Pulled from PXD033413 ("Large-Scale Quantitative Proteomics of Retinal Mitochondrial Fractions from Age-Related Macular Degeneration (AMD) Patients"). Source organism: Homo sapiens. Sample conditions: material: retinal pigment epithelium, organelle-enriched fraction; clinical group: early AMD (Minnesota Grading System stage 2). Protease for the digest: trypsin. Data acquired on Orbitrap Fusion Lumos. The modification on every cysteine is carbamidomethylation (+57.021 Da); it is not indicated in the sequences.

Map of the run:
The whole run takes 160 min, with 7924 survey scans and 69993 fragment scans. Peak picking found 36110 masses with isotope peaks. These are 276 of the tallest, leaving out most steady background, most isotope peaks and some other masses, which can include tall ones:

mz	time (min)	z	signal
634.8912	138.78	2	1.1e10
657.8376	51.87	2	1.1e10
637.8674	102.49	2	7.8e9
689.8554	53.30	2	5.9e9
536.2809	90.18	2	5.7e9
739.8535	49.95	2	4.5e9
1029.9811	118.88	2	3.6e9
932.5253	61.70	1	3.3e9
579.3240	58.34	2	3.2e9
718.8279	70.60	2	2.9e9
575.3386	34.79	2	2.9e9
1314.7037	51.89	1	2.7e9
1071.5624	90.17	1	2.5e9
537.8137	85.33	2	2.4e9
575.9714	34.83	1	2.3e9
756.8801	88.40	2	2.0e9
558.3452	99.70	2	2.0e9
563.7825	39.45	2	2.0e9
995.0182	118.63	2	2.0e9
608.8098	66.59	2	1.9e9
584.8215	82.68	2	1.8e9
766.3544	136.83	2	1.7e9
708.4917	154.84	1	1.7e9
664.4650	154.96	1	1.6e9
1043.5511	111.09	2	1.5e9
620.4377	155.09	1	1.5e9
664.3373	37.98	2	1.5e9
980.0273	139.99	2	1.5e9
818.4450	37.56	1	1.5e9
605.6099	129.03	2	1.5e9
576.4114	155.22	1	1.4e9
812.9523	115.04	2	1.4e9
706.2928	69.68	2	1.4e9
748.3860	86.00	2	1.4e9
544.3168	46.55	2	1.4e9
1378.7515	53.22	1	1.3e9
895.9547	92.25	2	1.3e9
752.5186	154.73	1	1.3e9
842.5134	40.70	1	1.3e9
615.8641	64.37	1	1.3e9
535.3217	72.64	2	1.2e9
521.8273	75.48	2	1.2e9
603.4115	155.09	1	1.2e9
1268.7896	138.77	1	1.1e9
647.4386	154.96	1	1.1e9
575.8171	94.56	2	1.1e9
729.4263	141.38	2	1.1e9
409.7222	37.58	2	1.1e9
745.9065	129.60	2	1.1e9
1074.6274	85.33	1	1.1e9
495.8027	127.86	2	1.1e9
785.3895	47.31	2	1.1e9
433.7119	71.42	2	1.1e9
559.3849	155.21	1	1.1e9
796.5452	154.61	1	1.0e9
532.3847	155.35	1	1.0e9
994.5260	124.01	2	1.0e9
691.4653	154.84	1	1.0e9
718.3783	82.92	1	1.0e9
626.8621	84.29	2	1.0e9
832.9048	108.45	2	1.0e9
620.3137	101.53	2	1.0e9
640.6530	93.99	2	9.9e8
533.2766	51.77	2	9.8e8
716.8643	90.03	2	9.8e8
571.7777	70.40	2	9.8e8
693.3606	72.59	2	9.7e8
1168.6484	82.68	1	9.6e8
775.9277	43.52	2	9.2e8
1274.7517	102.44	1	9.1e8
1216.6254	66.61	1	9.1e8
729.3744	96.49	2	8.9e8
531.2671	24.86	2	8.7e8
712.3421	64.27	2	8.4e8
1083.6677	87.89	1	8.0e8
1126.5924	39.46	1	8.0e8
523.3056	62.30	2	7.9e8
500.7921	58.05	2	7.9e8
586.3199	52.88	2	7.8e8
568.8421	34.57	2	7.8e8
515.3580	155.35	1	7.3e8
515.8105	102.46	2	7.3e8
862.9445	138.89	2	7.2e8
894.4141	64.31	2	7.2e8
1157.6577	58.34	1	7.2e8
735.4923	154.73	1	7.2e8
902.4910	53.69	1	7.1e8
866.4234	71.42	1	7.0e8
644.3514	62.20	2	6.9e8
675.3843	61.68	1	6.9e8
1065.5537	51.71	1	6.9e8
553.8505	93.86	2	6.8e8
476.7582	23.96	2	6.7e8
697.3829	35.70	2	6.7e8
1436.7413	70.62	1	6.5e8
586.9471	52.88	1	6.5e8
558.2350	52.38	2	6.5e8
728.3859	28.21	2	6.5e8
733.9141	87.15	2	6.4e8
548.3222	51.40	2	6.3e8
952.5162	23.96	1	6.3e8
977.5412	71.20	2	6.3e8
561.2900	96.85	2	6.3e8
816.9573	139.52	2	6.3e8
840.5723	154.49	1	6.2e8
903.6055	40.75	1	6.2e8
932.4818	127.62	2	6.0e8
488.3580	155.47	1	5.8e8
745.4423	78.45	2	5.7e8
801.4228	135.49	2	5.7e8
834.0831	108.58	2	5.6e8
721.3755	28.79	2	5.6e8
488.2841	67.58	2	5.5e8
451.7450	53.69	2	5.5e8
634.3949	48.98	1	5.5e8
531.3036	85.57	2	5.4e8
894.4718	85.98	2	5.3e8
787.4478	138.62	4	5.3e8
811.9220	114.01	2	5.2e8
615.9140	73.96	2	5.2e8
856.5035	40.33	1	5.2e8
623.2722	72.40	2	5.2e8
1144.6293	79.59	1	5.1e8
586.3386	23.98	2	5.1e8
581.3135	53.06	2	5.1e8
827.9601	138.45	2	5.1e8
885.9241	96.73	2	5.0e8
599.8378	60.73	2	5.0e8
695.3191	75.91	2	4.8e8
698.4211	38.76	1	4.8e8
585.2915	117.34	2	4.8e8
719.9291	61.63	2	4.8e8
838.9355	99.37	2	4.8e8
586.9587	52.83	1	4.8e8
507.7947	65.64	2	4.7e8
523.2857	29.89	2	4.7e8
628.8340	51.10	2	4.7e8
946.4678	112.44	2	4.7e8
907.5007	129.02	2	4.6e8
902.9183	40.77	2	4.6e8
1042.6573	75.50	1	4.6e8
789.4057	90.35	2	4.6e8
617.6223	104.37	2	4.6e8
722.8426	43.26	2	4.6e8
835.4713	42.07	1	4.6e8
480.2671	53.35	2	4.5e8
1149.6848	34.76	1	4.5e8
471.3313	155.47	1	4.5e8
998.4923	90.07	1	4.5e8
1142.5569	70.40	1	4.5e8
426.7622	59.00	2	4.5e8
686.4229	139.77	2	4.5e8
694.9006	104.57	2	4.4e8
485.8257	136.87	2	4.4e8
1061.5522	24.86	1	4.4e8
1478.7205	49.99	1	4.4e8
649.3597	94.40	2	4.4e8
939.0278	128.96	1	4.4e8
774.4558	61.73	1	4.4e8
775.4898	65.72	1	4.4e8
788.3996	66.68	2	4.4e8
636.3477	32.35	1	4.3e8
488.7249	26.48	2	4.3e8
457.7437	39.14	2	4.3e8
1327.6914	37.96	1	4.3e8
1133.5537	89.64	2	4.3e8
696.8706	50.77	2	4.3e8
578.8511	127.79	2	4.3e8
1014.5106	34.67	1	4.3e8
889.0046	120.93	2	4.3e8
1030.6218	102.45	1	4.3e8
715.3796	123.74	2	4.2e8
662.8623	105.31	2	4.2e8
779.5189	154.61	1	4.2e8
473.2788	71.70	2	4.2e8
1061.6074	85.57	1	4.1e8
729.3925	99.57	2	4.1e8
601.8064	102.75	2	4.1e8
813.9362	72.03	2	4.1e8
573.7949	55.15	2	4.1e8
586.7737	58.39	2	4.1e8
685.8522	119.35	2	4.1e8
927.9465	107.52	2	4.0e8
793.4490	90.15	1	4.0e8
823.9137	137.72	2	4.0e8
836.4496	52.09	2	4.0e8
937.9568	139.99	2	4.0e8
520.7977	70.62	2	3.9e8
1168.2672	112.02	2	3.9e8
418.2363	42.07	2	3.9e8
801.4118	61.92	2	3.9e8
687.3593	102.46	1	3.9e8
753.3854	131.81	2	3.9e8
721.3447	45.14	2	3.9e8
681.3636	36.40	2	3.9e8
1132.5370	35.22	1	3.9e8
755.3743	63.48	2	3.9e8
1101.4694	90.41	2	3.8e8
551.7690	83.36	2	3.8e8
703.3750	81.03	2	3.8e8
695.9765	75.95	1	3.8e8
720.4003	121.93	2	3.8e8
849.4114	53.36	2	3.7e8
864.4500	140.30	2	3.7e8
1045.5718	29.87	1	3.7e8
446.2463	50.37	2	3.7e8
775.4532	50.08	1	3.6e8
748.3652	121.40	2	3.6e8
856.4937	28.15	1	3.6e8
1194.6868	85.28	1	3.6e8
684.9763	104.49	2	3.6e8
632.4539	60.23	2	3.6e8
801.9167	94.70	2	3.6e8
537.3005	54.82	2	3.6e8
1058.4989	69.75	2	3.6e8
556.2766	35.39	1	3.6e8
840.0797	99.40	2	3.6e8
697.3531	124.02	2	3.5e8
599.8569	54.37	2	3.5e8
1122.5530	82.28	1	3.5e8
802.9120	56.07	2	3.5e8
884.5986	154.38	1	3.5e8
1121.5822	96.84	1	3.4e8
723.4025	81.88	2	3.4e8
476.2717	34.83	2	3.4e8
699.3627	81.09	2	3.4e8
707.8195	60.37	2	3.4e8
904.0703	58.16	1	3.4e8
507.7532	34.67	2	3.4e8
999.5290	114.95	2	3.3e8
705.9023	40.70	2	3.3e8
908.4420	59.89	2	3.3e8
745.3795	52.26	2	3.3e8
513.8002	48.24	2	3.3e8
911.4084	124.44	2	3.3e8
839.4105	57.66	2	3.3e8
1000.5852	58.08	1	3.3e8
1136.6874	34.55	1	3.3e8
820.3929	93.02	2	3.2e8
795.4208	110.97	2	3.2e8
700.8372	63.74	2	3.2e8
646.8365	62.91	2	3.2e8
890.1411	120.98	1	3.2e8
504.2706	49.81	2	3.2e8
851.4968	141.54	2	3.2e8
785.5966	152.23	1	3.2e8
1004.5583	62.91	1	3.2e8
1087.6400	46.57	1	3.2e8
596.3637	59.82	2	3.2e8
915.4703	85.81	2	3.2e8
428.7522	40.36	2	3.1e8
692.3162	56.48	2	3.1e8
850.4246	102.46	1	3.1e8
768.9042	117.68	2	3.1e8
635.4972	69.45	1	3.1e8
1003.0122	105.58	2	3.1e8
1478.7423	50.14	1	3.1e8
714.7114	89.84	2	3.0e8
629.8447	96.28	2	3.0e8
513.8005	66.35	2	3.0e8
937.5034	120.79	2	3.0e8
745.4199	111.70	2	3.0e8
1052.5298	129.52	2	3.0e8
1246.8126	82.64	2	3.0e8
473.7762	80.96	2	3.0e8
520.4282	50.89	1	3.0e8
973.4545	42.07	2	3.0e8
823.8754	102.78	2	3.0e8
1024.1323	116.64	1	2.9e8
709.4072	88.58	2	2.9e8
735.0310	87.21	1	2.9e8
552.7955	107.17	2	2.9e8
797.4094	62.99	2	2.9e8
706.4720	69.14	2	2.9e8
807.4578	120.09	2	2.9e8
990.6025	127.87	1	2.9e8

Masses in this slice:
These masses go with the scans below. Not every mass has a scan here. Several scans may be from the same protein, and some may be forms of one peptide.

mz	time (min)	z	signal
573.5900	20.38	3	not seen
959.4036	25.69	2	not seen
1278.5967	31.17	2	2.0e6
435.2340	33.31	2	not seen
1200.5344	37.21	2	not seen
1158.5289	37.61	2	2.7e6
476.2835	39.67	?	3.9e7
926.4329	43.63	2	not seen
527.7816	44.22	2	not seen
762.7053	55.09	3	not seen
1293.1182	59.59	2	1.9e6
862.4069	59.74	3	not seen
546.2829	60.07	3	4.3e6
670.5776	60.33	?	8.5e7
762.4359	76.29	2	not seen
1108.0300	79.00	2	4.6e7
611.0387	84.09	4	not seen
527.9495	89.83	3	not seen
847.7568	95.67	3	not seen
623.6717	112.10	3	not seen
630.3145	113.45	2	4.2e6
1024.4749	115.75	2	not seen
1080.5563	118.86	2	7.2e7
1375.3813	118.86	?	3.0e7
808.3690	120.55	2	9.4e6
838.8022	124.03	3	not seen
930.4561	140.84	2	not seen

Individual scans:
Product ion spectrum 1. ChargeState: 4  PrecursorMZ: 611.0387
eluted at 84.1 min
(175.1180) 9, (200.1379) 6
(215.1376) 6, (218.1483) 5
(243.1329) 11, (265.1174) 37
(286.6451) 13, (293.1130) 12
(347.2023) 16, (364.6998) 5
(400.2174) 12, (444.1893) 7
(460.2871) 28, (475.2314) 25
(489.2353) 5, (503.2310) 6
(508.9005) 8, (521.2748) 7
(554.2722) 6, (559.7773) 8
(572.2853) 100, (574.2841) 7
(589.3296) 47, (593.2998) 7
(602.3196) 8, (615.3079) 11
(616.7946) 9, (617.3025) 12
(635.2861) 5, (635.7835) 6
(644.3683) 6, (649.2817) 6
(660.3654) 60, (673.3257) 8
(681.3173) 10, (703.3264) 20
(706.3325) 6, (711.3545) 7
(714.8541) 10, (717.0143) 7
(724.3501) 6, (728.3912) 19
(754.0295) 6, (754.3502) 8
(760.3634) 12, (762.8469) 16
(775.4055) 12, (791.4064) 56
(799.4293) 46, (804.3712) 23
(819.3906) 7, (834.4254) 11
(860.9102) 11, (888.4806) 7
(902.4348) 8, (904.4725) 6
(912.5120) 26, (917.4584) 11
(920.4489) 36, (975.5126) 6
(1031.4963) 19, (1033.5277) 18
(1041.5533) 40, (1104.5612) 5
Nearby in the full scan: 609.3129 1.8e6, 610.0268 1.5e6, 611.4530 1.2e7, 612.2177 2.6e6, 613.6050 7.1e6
What each peak is: 218.1483 y2, 475.2314 y4, 572.2853 y5, 286.6451 y5(2+), 703.3264 y6, 804.3712 y7, 917.4584 y8, 1031.4963 y9, 834.4254 y14(2+), 717.0143 y18(3+), 293.1130 b2, 649.2817 b10(2+), 762.8469 b12(2+), 508.9005 b12(3+), 819.3906 b13(2+), 200.1379 y2-H2O, 860.9102 b14-H2O(2+), 265.1174 a2
Best match: YEDTQHILCHLNITMPPCAK (0.99)
Probable second peptide in the scan: KTQEQLALEMAELTAR/3 at m/z 611.32, with 175.1180 y1, 347.2023 y3, 460.2871 y4, 589.3296 y5, 615.3079 b5, 660.3654 y6, 728.3912 b6, 791.4064 y7, 799.4293 b7, 912.5120 b8, 920.4489 y8, 1033.5277 y9, 1041.5533 b9

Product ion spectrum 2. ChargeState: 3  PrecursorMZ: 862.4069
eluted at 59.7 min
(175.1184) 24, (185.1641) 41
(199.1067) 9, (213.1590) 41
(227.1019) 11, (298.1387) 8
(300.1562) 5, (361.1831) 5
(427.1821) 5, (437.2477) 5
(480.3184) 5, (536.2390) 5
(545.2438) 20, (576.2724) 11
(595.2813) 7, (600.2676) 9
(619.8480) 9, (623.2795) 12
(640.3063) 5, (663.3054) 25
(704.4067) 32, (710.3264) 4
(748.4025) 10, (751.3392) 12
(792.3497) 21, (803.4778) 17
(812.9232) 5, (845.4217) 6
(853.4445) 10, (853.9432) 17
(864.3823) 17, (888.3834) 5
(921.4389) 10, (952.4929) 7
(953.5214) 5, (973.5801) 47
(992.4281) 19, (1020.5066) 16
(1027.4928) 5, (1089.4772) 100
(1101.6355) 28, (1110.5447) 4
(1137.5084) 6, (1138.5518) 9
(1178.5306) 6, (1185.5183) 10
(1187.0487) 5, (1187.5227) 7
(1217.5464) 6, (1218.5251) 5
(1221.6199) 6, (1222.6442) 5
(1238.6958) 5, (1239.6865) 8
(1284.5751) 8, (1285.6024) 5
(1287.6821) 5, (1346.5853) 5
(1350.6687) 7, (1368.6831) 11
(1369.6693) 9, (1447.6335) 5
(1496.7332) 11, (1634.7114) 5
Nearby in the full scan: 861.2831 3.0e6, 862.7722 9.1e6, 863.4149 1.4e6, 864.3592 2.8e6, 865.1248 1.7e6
What each peak is: 175.1184 y1, 361.1831 y3, 576.2724 y5, 663.3054 y6, 792.3497 y7, 992.4281 y9, 1089.4772 y10, 545.2438 y10(2+), 1217.5464 y11, 1346.5853 y12, 1447.6335 y13, 1137.5084 y20(2+), 1187.0487 y21(2+), 213.1590 b2, 1368.6831 b12, 1496.7332 b13, 536.2390 y10-H2O(2+), 600.2676 y11-H2O(2+), 1178.5306 y21-NH3(2+), 480.3184 b5-H2O, 1221.6199 b11-H2O, 1350.6687 b12-H2O, 185.1641 a2, 199.1067 PE-CO internal, 227.1019 PE internal, 298.1387 PEA internal, 427.1821 PEAE internal
Best match: VLVSVSEHTWTEQPEAESSQADR (0.99)
Probable second peptide in the scan: VEAADHQGIVPAVYVR/2 at m/z 862.46, with 300.1562 b3, 437.2477 y3, 623.2795 b6, 704.4067 y6, 751.3392 b7, 803.4778 y7, 921.4389 b9, 973.5801 y9, 1020.5066 b10, 1101.6355 y10, 1238.6958 y11

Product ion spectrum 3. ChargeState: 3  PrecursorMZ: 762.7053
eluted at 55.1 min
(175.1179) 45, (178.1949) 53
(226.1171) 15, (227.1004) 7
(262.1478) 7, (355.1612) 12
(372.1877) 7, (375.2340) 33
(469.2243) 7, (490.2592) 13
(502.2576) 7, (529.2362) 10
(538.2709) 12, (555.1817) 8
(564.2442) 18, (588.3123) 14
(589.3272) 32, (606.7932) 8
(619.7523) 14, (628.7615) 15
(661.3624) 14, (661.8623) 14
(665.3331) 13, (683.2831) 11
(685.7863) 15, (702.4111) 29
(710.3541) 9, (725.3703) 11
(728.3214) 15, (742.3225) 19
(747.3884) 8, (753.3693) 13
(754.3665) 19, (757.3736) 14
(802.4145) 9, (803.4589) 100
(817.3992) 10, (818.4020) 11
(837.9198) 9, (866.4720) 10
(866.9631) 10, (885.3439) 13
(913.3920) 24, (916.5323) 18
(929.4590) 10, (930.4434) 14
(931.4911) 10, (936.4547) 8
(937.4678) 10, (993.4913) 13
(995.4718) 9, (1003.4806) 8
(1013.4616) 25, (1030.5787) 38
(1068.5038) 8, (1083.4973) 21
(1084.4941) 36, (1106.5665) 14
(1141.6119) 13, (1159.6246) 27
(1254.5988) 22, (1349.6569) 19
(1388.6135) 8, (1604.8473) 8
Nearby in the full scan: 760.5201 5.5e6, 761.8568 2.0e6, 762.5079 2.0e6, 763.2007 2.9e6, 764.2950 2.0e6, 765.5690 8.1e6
What each peak is: 175.1179 y1, 262.1478 y2, 375.2340 y3, 490.2592 y4, 589.3272 y5, 702.4111 y6, 803.4589 y7, 916.5323 y8, 1030.5787 y9, 1159.6246 y10, 885.3439 b7, 564.2442 b9(2+), 628.7615 b10(2+), 685.7863 b11(2+), 742.3225 b12(2+), 1141.6119 y10-H2O, 619.7523 b10-H2O(2+), 372.1877 NKE internal
Best match: [Formyl]-M[Oxidation]ENHKSNNKENITIVDISR (0.40); M[Oxidation]ENHKS[Formyl]NNKENITIVDISR (0.35)
These differ only in where the modification sits.

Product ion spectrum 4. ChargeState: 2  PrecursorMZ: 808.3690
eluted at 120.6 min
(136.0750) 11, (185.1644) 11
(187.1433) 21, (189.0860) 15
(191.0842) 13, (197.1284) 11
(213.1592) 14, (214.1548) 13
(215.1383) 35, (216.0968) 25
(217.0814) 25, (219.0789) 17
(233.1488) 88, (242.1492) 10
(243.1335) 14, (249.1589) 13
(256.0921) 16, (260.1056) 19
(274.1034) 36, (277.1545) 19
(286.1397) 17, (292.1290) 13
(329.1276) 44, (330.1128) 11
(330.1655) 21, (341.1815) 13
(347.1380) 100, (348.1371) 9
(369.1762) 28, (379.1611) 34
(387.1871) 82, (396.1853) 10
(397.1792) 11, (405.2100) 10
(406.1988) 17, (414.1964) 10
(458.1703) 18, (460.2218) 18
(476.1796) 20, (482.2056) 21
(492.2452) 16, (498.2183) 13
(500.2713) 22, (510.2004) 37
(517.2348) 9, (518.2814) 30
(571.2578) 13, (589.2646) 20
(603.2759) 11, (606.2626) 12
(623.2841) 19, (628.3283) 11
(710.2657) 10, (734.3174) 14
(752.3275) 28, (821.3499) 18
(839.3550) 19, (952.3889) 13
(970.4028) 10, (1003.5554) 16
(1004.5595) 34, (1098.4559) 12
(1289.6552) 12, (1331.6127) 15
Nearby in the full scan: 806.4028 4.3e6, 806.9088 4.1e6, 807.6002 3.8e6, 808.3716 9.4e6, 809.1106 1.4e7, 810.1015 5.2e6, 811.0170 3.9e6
What each peak is: 233.1488 y2, 518.2814 y5, 219.0789 b2, 347.1380 b3, 510.2004 b4, 623.2841 b5, 752.3275 b6, 839.3550 b7, 970.4028 b8, 1098.4559 b9, 215.1383 y2-H2O, 330.1655 y3-H2O, 387.1871 y4-H2O, 500.2713 y5-H2O, 628.3283 y6-H2O, 329.1276 b3-H2O, 330.1128 b3-NH3, 606.2626 b5-NH3, 734.3174 b6-H2O, 821.3499 b7-H2O, 952.3889 b8-H2O, 191.0842 a2, 482.2056 a4, 189.0860 ES-CO internal, 214.1548 QI-CO internal, 216.0968 SQ internal, 217.0814 ES internal, 242.1492 QI internal, 243.1335 LE internal, 249.1589 YL-CO internal, 256.0921 GDT-H2O internal, 260.1056 MQ internal, 274.1034 GDT internal, 277.1545 YL internal, 286.1397 IGD internal, 292.1290 QY internal, 379.1611 SQY internal, 405.2100 QYL internal, 406.1988 YLE internal, 414.1964 QIGD internal, 460.2218 SMQI internal, 476.1796 ESMQ internal, 492.2452 SQYL internal, 136.0750 immonium Y
Best match: MSQYLESMQIGDTI (0.99)

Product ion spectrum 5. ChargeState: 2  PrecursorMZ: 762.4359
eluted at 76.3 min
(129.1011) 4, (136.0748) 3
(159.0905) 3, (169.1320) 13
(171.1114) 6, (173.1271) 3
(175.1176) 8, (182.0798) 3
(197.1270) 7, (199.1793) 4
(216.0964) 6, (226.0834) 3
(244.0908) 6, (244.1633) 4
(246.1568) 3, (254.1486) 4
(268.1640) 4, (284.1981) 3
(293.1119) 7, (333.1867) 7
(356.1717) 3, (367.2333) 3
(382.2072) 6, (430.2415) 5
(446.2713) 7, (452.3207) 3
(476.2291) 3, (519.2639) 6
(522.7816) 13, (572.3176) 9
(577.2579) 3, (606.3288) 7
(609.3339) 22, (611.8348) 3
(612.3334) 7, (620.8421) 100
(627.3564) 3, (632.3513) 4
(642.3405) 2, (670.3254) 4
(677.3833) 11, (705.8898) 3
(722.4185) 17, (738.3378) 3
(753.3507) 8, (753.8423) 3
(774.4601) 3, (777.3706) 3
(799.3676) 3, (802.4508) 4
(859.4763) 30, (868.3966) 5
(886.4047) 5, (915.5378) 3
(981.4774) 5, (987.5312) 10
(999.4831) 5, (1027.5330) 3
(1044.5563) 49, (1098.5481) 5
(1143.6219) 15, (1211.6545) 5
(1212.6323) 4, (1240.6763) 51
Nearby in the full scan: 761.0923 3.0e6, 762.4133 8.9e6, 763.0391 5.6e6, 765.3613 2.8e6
What each peak is: 175.1176 y1, 246.1568 y2, 333.1867 y3, 446.2713 y4, 609.3339 y5, 722.4185 y6, 859.4763 y7, 430.2415 y7(2+), 987.5312 y8, 1044.5563 y9, 522.7816 y9(2+), 1143.6219 y10, 572.3176 y10(2+), 1240.6763 y11, 620.8421 y11(2+), 677.3833 y12(2+), 705.8898 y13(2+), 171.1114 b2, 284.1981 b3, 802.4508 b8, 915.5378 b9, 1027.5330 y9-NH3, 611.8348 y11-H2O(2+), 612.3334 y11-NH3(2+), 774.4601 a8, 169.1320 PV-CO internal, 197.1270 PV internal, 254.1486 PVG internal, 268.1640 GLP internal, 367.2333 GLPV internal, 382.2072 PVGQ internal, 519.2639 PVGQH internal, 632.3513 PVGQHI internal, 136.0748 immonium Y
Best match: LGLPVGQHIYLSAR (0.99)

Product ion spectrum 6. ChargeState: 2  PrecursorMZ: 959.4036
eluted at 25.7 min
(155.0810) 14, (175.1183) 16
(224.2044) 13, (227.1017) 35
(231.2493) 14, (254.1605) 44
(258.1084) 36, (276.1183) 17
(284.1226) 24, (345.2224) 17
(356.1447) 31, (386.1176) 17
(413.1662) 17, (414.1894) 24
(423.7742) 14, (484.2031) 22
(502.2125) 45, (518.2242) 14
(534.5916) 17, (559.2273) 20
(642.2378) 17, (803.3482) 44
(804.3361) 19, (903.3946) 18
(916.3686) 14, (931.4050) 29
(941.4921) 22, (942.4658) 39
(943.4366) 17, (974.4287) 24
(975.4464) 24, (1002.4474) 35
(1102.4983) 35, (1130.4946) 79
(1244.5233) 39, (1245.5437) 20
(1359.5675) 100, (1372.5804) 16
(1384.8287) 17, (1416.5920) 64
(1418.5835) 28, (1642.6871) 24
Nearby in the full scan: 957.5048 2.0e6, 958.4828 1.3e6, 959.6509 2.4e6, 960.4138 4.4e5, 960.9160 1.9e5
What each peak is: 276.1183 y2, 502.2125 y4, 916.3686 y9, 254.1605 b2, 414.1894 b3, 803.3482 b6, 931.4050 b7, 1002.4474 b8, 1130.4946 b9, 1359.5675 b12, 1416.5920 b13, 1642.6871 b15, 258.1084 y2-H2O, 484.2031 y4-H2O, 155.0810 GP internal, 227.1017 PE internal, 284.1226 GPE internal, 356.1447 PEE internal, 413.1662 GPEE internal, 518.2242 PYEQ internal
Best match: RPCPYEQAQGGDGPEEQ (0.99)

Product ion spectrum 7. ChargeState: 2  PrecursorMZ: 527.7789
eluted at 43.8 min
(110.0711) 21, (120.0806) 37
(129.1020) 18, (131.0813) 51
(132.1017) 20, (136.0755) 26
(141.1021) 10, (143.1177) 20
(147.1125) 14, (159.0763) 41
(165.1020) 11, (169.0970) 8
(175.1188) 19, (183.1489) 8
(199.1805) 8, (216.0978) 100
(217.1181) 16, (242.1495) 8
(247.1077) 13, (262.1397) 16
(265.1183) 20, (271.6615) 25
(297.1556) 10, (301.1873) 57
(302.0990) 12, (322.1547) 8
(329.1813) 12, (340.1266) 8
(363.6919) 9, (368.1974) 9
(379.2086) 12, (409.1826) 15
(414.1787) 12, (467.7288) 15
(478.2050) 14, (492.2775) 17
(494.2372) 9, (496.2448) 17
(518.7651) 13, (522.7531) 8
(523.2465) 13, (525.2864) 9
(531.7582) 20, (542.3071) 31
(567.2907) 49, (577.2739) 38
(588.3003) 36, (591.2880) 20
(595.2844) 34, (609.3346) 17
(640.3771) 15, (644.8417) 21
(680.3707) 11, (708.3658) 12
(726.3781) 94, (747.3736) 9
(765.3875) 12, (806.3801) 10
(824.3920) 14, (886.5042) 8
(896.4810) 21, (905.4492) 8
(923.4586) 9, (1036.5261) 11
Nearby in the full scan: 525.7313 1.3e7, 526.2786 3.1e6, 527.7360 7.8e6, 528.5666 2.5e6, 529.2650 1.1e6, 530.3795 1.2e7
What each peak is: 132.1017 y1, 726.3781 y7, 363.6919 y7(2+), 896.4810 y9, 159.0763 b2, 216.0978 b3, 329.1813 b4, 824.3920 b9, 923.4586 b10, 708.3658 y7-H2O, 806.3801 b9-H2O, 905.4492 b10-H2O, 131.0813 a2, 301.1873 a4, 242.1495 AGL internal, 409.1826 PSHS internal, 595.2844 PSHSSV internal, 110.0711 immonium H
Best match: SAGLPSHSSVI (0.99)

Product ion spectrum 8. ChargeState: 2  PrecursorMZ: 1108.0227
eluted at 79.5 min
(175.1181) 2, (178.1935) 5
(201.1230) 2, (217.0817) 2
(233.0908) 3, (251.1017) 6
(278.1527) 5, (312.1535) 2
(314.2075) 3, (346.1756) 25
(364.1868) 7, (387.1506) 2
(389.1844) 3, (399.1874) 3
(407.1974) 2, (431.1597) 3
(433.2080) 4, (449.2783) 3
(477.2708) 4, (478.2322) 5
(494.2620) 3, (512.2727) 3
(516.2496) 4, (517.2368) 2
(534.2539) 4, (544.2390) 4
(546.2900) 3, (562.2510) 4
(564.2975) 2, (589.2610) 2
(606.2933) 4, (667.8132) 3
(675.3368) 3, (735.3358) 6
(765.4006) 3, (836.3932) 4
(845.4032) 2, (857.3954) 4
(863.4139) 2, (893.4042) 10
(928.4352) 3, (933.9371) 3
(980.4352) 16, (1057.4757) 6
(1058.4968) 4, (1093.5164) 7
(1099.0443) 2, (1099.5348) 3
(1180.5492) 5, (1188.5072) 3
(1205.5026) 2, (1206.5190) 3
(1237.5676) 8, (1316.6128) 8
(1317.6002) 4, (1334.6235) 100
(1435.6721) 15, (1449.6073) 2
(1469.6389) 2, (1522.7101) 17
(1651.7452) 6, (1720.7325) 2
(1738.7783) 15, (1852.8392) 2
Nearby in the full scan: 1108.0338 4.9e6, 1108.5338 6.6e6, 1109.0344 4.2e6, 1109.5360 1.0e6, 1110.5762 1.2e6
What each peak is: 278.1527 y2, 407.1974 y3, 478.2322 y4, 606.2933 y5, 735.3358 y6, 893.4042 y8, 980.4352 y9, 1093.5164 y10, 1180.5492 y11, 1237.5676 y12, 1334.6235 y13, 667.8132 y13(2+), 1435.6721 y14, 1522.7101 y15, 1651.7452 y16, 1738.7783 y17, 251.1017 b2, 364.1868 b3, 477.2708 b4, 564.2975 b5, 389.1844 y3-H2O, 589.2610 y5-NH3, 1316.6128 y13-H2O, 1317.6002 y13-NH3, 233.0908 b2-H2O, 346.1756 b3-H2O, 546.2900 b5-H2O, 675.3368 b6-H2O, 863.4139 b8-H2O, 449.2783 a4, 201.1230 SI internal, 217.0817 SE internal, 314.2075 SIL internal
Best match: YSILSESTPGSLSGTEQAEMK (0.99)

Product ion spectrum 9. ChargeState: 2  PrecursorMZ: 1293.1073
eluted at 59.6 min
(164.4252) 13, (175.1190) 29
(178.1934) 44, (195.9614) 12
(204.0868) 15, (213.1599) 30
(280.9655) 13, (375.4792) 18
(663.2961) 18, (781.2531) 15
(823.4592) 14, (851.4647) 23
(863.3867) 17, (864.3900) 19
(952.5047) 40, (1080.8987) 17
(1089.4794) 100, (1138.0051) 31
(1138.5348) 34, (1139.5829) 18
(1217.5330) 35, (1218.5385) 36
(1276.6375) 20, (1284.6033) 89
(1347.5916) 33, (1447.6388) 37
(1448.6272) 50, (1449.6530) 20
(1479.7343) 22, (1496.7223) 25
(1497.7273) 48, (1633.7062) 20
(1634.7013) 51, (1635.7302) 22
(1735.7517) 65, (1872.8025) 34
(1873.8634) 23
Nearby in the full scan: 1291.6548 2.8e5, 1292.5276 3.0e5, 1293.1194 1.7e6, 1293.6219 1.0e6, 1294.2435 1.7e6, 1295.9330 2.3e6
Same neutral mass as scan 2, at another charge and at about the same time. Shared peaks include scan 2's b2, b13, y1, y6, y10, y11 and y13.
What each peak is: 175.1190 y1, 663.2961 y6, 863.3867 y8, 1089.4794 y10, 1217.5330 y11, 1447.6388 y13, 1633.7062 y14, 213.1599 b2, 851.4647 b8, 952.5047 b9, 1496.7223 b13, 1479.7343 b13-NH3, 1284.6033 precursor-NH3(2+), 864.3900 y8+i, 1218.5385 y11+i
Best match: VLVSVSEHTWTEQPEAESSQADR (0.90)

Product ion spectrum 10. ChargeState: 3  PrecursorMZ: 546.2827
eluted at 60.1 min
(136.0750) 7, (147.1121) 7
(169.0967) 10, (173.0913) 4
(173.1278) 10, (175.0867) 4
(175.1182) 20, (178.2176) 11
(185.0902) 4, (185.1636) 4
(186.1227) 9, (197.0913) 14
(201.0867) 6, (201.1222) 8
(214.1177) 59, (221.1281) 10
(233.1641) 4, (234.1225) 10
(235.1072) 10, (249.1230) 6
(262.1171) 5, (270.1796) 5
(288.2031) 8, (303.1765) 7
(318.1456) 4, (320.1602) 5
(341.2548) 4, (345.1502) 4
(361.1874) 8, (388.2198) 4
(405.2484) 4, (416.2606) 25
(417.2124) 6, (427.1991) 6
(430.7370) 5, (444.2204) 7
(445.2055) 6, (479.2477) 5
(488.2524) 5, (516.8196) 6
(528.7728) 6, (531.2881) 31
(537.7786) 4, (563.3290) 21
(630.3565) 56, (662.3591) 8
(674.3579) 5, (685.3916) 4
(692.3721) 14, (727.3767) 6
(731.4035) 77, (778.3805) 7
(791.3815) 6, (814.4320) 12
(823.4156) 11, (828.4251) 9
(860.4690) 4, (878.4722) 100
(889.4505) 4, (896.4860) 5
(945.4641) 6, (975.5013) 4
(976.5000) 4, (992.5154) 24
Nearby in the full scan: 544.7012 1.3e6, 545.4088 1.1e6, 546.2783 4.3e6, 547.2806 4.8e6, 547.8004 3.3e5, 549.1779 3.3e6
What each peak is: 175.1182 y1, 303.1765 y2, 416.2606 y3, 563.3290 y4, 692.3721 y5, 823.4156 y6, 341.2548 b3, 685.3916 b6, 814.4320 b7, 945.4641 b8, 674.3579 y5-H2O
Best match: KLVSQEEMEFIQR (0.99)
Probable second peptide in the scan: VNFTVDQIR/2 at m/z 546.29, with 214.1177 b2, 288.2031 y2, 361.1874 b3, 531.2881 y4, 630.3565 y5, 731.4035 y6, 878.4722 y7, 992.5154 y8

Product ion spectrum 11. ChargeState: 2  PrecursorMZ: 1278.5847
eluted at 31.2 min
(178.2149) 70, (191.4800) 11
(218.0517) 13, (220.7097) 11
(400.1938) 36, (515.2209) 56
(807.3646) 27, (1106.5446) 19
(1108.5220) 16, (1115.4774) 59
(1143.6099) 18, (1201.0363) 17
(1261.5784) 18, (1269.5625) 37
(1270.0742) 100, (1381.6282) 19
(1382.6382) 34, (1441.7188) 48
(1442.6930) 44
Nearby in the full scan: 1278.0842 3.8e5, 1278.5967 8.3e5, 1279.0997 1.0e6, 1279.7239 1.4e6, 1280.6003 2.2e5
What each peak is: 1441.7188 y13, 400.1938 b3, 515.2209 b4, 1115.4774 b11, 1269.5625 precursor-H2O(2+), 1270.0742 precursor-NH3(2+)
Best match: RQDDATGAGQDSENEVSLVSGHQR (0.60)

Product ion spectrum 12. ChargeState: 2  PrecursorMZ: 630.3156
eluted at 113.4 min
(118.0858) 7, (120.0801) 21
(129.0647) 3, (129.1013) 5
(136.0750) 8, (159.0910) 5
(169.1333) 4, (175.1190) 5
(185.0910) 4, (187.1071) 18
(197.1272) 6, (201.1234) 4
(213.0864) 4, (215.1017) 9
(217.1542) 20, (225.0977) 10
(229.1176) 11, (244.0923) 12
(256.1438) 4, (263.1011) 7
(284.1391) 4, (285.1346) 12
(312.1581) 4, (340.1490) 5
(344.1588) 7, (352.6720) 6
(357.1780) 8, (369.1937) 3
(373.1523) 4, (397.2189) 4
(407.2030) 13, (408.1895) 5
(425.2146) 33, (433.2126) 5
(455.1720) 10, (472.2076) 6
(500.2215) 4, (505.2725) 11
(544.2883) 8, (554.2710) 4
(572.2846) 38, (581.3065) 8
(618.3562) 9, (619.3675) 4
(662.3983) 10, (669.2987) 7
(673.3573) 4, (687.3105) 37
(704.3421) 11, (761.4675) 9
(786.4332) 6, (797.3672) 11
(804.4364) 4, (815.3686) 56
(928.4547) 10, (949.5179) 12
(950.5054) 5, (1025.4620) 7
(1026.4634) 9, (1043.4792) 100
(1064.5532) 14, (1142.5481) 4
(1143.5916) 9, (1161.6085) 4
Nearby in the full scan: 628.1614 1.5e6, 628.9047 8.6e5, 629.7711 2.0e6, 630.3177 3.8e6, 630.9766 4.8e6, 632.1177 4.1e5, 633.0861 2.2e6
What each peak is: 118.0858 y1, 217.1542 y2, 225.0977 b2, 425.2146 b4, 572.2846 b5, 687.3105 b6, 344.1588 b6(2+), 815.3686 b7, 408.1895 b7(2+), 928.4547 b8, 1043.4792 b9, 1142.5481 b10, 407.2030 b4-H2O, 554.2710 b5-H2O, 669.2987 b6-H2O, 1025.4620 b9-H2O, 284.1391 a3, 397.2189 a4, 544.2883 a5, 187.1071 DV-CO internal, 201.1234 SI internal, 215.1017 DV internal, 229.1176 LD internal, 244.0923 DQ internal, 263.1011 FD internal, 357.1780 DQL internal, 472.2076 DQLD internal, 120.0801 immonium F, 1026.4634 b9-H2O+i
Best match: HSSIFDQLDVV (0.99)

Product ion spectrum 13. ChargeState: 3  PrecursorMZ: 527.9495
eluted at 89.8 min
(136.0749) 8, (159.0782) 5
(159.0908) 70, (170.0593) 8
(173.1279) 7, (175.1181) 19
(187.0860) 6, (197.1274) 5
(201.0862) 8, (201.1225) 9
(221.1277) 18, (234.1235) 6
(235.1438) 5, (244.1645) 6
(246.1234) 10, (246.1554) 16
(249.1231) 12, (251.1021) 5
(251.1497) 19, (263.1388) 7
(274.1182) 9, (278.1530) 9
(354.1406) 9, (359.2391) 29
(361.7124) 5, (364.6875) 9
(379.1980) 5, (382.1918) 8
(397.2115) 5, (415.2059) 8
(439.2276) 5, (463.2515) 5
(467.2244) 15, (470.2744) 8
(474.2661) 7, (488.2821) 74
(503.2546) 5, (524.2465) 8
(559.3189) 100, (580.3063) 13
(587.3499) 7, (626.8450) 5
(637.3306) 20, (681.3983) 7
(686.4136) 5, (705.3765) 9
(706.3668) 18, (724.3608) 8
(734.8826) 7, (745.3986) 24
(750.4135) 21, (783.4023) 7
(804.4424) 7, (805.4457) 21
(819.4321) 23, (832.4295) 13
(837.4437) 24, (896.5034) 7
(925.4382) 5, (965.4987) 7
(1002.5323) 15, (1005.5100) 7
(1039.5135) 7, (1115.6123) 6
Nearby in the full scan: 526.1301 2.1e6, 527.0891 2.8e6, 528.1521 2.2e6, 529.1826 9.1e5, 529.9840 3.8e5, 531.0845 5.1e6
What each peak is: 175.1181 y1, 246.1554 y2, 359.2391 y3, 488.2821 y4, 559.3189 y5, 745.3986 y6, 832.4295 y7, 1002.5323 y9, 1115.6123 y10, 626.8450 y11(2+), 734.8826 y13(2+), 201.1225 b2, 467.2244 b4, 580.3063 b5, 637.3306 b6, 750.4135 b7, 837.4437 b8, 470.2744 y4-H2O, 364.6875 y6-NH3(2+), 819.4321 b8-H2O, 1005.5100 b9-H2O, 503.2546 b9-H2O(2+), 173.1279 a2, 439.2276 a4, 201.0862 AE internal, 246.1234 SW-CO internal, 251.1497 HL internal, 274.1182 SW internal, 354.1406 SEH internal, 159.0908 immonium W
Best match: ISEHLGLSWAELAR (0.99)

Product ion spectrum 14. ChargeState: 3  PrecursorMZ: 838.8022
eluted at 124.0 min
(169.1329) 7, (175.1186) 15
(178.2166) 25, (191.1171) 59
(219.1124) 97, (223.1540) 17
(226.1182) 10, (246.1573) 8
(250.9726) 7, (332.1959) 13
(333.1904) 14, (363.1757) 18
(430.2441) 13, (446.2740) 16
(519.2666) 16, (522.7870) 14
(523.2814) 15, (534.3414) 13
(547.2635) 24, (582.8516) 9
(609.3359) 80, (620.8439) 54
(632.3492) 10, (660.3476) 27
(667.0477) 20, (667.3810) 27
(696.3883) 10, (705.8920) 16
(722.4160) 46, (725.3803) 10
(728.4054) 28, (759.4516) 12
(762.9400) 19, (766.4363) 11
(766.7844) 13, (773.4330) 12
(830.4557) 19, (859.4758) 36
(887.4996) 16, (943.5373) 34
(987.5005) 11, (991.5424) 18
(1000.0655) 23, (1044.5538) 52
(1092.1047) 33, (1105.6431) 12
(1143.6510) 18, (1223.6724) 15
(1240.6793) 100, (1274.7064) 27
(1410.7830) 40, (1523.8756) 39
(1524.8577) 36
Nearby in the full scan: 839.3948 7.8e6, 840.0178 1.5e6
Compared with scan 5, the neutral mass is about 990.53 Da heavier. Recurring here: scan 5's y6, y7, y7(2+), y9, y9(2+), y11, y11(2+) and y13(2+). Shifted by that mass: scan 5's b3 to 1274.7064 (b12 here).
What each peak is: 175.1186 y1, 246.1573 y2, 333.1904 y3, 446.2740 y4, 609.3359 y5, 722.4160 y6, 859.4758 y7, 430.2441 y7(2+), 1044.5538 y9, 522.7870 y9(2+), 1240.6793 y11, 620.8439 y11(2+), 1410.7830 y13, 705.8920 y13(2+), 1523.8756 y14, 887.4996 y16(2+), 1000.0655 y18(2+), 1092.1047 y20(2+), 728.4054 y20(3+), 219.1124 b2, 332.1959 b3, 991.5424 b9, 1274.7064 b12, 1223.6724 y11-NH3, 1143.6510 b11-H2O, 191.1171 a2, 226.1182 PQ internal, 363.1757 PQH internal, 519.2666 PVGQH internal, 547.2635 PSPQH internal, 632.3492 PVGQHI internal, 660.3476 PSPQHI internal
Best match: FALPSPQHILGLPVGQHIYLSAR (0.99)

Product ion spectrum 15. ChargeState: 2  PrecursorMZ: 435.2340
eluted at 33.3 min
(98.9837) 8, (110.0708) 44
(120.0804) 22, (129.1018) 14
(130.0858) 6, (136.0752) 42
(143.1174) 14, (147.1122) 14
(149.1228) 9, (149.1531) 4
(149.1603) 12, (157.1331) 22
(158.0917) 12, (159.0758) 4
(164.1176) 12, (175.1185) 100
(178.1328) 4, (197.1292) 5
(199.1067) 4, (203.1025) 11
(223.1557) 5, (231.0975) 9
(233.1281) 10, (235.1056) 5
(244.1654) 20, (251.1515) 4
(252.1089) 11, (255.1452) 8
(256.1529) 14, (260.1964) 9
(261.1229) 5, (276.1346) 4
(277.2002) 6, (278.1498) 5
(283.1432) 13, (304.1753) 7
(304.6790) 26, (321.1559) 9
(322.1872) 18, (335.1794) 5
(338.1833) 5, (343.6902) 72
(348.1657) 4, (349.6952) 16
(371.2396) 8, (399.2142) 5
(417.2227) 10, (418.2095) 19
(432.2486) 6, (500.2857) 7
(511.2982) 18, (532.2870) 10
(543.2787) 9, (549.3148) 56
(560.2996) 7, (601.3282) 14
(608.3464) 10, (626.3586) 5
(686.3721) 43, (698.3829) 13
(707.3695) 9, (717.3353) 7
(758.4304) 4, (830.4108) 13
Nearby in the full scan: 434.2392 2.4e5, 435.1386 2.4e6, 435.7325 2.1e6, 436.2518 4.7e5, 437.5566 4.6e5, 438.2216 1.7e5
What each peak is: no ion series assigned
Best match: no reliable match

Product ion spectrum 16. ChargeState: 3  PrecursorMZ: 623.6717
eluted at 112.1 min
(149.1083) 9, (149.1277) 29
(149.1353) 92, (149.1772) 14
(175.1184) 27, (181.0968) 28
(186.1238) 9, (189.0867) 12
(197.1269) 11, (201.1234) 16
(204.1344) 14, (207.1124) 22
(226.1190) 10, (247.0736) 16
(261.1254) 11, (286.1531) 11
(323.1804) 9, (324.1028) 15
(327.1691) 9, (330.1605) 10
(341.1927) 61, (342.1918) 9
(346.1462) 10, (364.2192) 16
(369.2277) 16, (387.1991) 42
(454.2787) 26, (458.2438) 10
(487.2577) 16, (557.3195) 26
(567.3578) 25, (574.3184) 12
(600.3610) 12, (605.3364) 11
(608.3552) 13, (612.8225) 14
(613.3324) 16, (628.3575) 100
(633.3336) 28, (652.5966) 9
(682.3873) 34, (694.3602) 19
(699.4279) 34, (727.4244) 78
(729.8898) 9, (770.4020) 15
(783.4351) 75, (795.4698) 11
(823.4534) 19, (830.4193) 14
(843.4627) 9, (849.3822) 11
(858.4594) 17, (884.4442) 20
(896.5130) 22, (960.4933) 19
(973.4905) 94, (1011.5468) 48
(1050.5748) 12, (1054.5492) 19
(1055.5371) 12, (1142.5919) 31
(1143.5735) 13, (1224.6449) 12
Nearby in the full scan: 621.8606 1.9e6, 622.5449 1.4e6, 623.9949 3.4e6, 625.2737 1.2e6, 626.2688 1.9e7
What each peak is: 204.1344 y2, 341.1927 y3, 454.2787 y4, 567.3578 y5, 682.3873 y6, 783.4351 y7, 896.5130 y8, 1011.5468 y9, 1142.5919 y10, 458.2438 b4, 557.3195 b5, 628.3575 b6, 727.4244 b7, 364.2192 b7(2+), 858.4594 b8, 973.4905 b9, 186.1238 y2-H2O, 323.1804 y3-H2O, 1224.6449 y11-NH3, 612.8225 y11-NH3(2+), 600.3610 a6, 699.4279 a7, 247.0736 MD internal
Best match: RPFGVAVMDITDIIHGK (0.99)

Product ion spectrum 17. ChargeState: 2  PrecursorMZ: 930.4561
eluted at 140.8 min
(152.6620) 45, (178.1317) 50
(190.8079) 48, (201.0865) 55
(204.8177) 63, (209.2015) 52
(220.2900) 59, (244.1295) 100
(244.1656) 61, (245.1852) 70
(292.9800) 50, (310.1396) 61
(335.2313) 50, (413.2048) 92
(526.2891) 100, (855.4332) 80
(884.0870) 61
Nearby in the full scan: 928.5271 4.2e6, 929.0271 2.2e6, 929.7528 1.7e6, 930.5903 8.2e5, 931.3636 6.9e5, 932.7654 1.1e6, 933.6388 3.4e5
What each peak is: 245.1852 y2, 855.4332 y8, 413.2048 b4, 526.2891 b5, 310.1396 PPD internal
Best match: SPDLLMYQGPPDTAEII (0.85)

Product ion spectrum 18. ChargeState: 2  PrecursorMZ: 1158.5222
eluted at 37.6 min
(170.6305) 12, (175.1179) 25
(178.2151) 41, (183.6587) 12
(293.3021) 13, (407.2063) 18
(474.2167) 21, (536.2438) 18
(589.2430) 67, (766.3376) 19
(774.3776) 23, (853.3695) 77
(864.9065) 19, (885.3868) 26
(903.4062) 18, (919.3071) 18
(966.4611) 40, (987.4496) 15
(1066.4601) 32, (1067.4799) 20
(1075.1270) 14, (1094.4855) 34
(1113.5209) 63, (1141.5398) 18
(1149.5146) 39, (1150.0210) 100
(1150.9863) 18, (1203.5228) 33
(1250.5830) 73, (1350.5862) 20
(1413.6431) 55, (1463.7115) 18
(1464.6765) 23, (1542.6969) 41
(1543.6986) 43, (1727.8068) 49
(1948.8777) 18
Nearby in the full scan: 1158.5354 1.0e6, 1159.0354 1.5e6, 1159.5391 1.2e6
What each peak is: 175.1179 y1, 407.2063 y3, 536.2438 y4, 766.3376 y6, 853.3695 y7, 966.4611 y8, 1113.5209 y9, 1250.5830 y10, 1413.6431 y11, 1542.6969 y12, 1727.8068 y14, 1094.4855 y18(2+), 474.2167 b4, 589.2430 b5, 903.4062 b8, 1066.4601 b9, 1203.5228 b10, 1350.5862 b11, 885.3868 b8-H2O, 1149.5146 precursor-H2O(2+), 1150.0210 precursor-NH3(2+), 1543.6986 y12+i
Best match: KSEEDGKEYHFISTEEMTR (0.99)

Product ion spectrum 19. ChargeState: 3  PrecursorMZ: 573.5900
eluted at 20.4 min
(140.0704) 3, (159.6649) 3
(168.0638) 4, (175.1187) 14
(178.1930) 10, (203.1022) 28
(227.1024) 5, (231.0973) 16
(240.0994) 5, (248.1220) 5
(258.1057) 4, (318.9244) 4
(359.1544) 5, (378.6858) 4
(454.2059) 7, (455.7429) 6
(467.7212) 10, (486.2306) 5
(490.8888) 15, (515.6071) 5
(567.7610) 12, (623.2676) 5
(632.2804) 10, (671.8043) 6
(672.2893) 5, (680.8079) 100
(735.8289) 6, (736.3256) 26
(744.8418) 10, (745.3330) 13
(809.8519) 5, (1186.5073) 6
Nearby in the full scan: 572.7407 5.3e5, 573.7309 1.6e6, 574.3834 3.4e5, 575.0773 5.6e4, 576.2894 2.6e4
What each peak is: 175.1187 y1, 467.7212 y8(2+), 567.7610 y10(2+), 632.2804 y11(2+), 680.8079 y12(2+), 454.2059 y12(3+), 744.8418 y13(2+), 231.0973 b2, 359.1544 b3, 671.8043 y12-H2O(2+), 672.2893 y12-NH3(2+), 735.8289 y13-H2O(2+), 736.3256 y13-NH3(2+), 203.1022 a2, 227.1024 PE internal
Best match: TEQPEAESSQADRDR (0.90)

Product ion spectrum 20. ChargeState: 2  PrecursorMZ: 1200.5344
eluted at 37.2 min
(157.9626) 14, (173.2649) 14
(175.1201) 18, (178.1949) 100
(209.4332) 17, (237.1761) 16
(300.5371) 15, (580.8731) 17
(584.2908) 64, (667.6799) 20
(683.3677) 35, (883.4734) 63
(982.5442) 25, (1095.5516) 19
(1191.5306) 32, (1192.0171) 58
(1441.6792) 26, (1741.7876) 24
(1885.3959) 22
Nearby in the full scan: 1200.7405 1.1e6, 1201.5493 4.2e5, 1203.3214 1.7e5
What each peak is: 175.1201 y1, 584.2908 y5, 683.3677 y6, 883.4734 y8, 982.5442 y9, 1441.6792 y13, 1741.7876 y16, 1191.5306 precursor-H2O(2+), 1192.0171 precursor-NH3(2+)
Best match: QDDATGAGQDSENEVSLVSGHQR (0.90)

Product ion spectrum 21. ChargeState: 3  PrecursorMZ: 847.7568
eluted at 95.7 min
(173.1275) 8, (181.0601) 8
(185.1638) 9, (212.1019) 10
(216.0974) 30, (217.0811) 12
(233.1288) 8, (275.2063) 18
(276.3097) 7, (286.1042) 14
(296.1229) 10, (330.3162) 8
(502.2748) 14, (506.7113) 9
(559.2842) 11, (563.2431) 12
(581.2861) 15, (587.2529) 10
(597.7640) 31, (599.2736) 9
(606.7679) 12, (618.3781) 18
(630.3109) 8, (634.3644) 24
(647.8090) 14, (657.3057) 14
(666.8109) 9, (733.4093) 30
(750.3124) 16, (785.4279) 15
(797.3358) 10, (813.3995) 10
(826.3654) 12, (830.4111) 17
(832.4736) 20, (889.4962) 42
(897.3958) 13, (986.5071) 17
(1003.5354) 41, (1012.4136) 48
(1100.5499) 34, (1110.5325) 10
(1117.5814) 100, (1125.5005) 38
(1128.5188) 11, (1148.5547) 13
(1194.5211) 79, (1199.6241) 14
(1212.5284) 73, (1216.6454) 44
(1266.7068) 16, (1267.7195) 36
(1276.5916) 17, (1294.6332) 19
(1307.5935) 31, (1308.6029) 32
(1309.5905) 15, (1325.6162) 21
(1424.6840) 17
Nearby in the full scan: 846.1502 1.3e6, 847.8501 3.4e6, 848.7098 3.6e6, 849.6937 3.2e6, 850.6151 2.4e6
What each peak is: 275.2063 y2, 618.3781 y5, 733.4093 y6, 832.4736 y7, 889.4962 y8, 1003.5354 y9, 502.2748 y9(2+), 1117.5814 y10, 1216.6454 y11, 216.0974 b2, 587.2529 b5, 750.3124 b6, 897.3958 b7, 1012.4136 b8, 506.7113 b8(2+), 1125.5005 b9, 563.2431 b9(2+), 1212.5284 b10, 606.7679 b10(2+), 1325.6162 b11, 1424.6840 b12, 986.5071 y9-NH3, 1100.5499 y10-NH3, 1199.6241 y11-NH3, 1194.5211 b10-H2O, 597.7640 b10-H2O(2+), 1307.5935 b11-H2O, 1308.6029 b11-NH3
Best match: SQYAHYFDLSLVNNGVDETLKK (0.99)

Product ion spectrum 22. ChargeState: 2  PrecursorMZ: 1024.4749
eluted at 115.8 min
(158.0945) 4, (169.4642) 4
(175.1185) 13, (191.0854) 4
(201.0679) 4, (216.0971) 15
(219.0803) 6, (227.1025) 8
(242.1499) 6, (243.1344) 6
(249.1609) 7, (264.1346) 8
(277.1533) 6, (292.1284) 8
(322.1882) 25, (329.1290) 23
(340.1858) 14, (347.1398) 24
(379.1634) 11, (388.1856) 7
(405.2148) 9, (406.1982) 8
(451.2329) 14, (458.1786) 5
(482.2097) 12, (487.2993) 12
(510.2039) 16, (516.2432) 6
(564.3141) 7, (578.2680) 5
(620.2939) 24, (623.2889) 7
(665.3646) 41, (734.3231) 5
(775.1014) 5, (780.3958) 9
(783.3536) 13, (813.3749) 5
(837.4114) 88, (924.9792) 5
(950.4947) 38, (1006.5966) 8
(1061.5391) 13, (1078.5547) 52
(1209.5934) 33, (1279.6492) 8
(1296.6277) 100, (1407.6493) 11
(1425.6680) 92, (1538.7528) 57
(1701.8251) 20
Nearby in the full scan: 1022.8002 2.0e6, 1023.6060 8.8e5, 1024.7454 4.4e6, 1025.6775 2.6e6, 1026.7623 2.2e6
Relative to scan 4, this peptide measures about 432.21 Da heavier. Shared peaks include that scan's b2, b3, b4 and b5. Moved by the same mass: scan 4's y2 to 665.3646 (y5 here), y5 to 950.4947 (y8 here).
What each peak is: 175.1185 y1, 322.1882 y2, 451.2329 y3, 564.3141 y4, 665.3646 y5, 780.3958 y6, 837.4114 y7, 950.4947 y8, 1078.5547 y9, 1209.5934 y10, 1296.6277 y11, 1425.6680 y12, 1538.7528 y13, 1701.8251 y14, 219.0803 b2, 347.1398 b3, 510.2039 b4, 623.2889 b5, 158.0945 y1-NH3, 1061.5391 y9-NH3, 1407.6493 y12-H2O, 201.0679 b2-H2O, 329.1290 b3-H2O, 734.3231 b6-H2O, 191.0854 a2, 482.2097 a4, 216.0971 SQ internal, 242.1499 QI internal, 243.1344 LE internal, 249.1609 YL-CO internal, 264.1346 QY-CO internal, 277.1533 YL internal, 292.1284 QY internal, 379.1634 SQY internal, 388.1856 YLE-H2O internal, 405.2148 QYL internal, 406.1982 YLE internal
Best match: MSQYLESMQIGDTIEFR (0.99)

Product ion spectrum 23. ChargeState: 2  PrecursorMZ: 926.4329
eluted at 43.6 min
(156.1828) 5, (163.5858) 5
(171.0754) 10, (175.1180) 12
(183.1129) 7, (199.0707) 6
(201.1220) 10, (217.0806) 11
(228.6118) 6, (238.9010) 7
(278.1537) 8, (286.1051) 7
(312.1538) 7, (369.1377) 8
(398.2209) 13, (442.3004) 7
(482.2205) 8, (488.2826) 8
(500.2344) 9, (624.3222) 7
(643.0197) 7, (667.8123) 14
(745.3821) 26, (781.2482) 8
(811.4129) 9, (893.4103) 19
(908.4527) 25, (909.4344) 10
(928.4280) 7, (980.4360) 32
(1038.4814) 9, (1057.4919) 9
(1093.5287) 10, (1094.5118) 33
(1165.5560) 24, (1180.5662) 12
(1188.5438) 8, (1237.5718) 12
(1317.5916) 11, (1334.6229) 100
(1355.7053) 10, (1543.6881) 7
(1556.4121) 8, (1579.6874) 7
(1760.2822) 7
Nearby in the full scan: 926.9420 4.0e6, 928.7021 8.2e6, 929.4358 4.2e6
Against scan 8, this peptide measures about 363.18 Da lighter. Recurring here: scan 8's y2, y8, y9, y10, y11, y12, y13 and y13(2+). Shifted by that mass: scan 8's b5 to 201.1220 (b2 here).
What each peak is: 278.1537 y2, 893.4103 y8, 980.4360 y9, 1093.5287 y10, 1180.5662 y11, 1237.5718 y12, 1334.6229 y13, 667.8123 y13(2+), 201.1220 b2, 1317.5916 y13-NH3, 183.1129 b2-H2O, 312.1538 b3-H2O, 500.2344 b5-H2O, 199.0707 SE-H2O internal, 217.0806 SE internal
Best match: LSESTPGSLSGTEQAEMK (0.90)

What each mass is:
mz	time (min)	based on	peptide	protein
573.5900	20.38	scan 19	TEQPEAESSQADRDR	ANK1
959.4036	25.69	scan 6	RPCPYEQAQGGDGPEEQ	UNC93B1
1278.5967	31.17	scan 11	RQDDATGAGQDSENEVSLVSGHQR (uncertain)	ANK1, if the peptide is right
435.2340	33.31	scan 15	unknown	-
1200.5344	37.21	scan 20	QDDATGAGQDSENEVSLVSGHQR	ANK1
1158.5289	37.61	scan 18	KSEEDGKEYHFISTEEMTR	MPP1
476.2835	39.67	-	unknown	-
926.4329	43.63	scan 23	LSESTPGSLSGTEQAEMK	ANK1
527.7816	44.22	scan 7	SAGLPSHSSVI	KGD4
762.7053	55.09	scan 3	[Formyl]-M[Oxidation]ENHKSNNKENITIVDISR (only a guess)	TMEM126A, if the peptide is right
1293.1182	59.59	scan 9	VLVSVSEHTWTEQPEAESSQADR	ANK1
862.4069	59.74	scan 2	VLVSVSEHTWTEQPEAESSQADR	ANK1
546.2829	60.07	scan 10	KLVSQEEMEFIQR	KGD4
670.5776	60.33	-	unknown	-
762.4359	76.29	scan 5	LGLPVGQHIYLSAR	CYB5R3
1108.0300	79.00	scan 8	YSILSESTPGSLSGTEQAEMK	ANK1
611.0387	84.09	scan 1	YEDTQHILCHLNITMPPCAK	ANK1
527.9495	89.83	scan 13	ISEHLGLSWAELAR	ANK1
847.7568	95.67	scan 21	SQYAHYFDLSLVNNGVDETLKK	MPP1
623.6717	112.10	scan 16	RPFGVAVMDITDIIHGK	DOCK5
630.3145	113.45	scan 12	HSSIFDQLDVV	MPP1
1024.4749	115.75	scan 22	MSQYLESMQIGDTIEFR	CYB5R3
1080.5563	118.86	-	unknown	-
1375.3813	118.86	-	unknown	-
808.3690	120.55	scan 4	MSQYLESMQIGDTI	CYB5R3
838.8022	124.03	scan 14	FALPSPQHILGLPVGQHIYLSAR	CYB5R3
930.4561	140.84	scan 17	SPDLLMYQGPPDTAEII	KGD4

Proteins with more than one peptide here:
- Scans 1, 2, 8, 9, 13, 19, 20 and 23: 7 peptides of Ankyrin-1 (ANK1, P16157). These scans cover residues 1349-1368, 1386-1406, 1410-1423, 1656-1678 and 1753-1777 of its 1881 residues. Scan 11 may belong here too.
- Scans 4, 5, 14 and 22: 4 peptides of NADH-cytochrome b5 reductase 3 (CYB5R3, P00387). These scans cover residues 62-84 and 127-143 of its 301 residues.
- Scans 7, 10 and 17: 3 peptides of Alpha-ketoglutarate dehydrogenase component 4 (KGD4, P82909). These scans cover residues 42-52, 61-77 and 87-99 of its 103 residues.
- Scans 12, 18 and 21: 3 peptides of 55 kDa erythrocyte membrane protein (MPP1, Q00013). These scans cover residues 259-269, 323-341 and 424-445 of its 466 residues.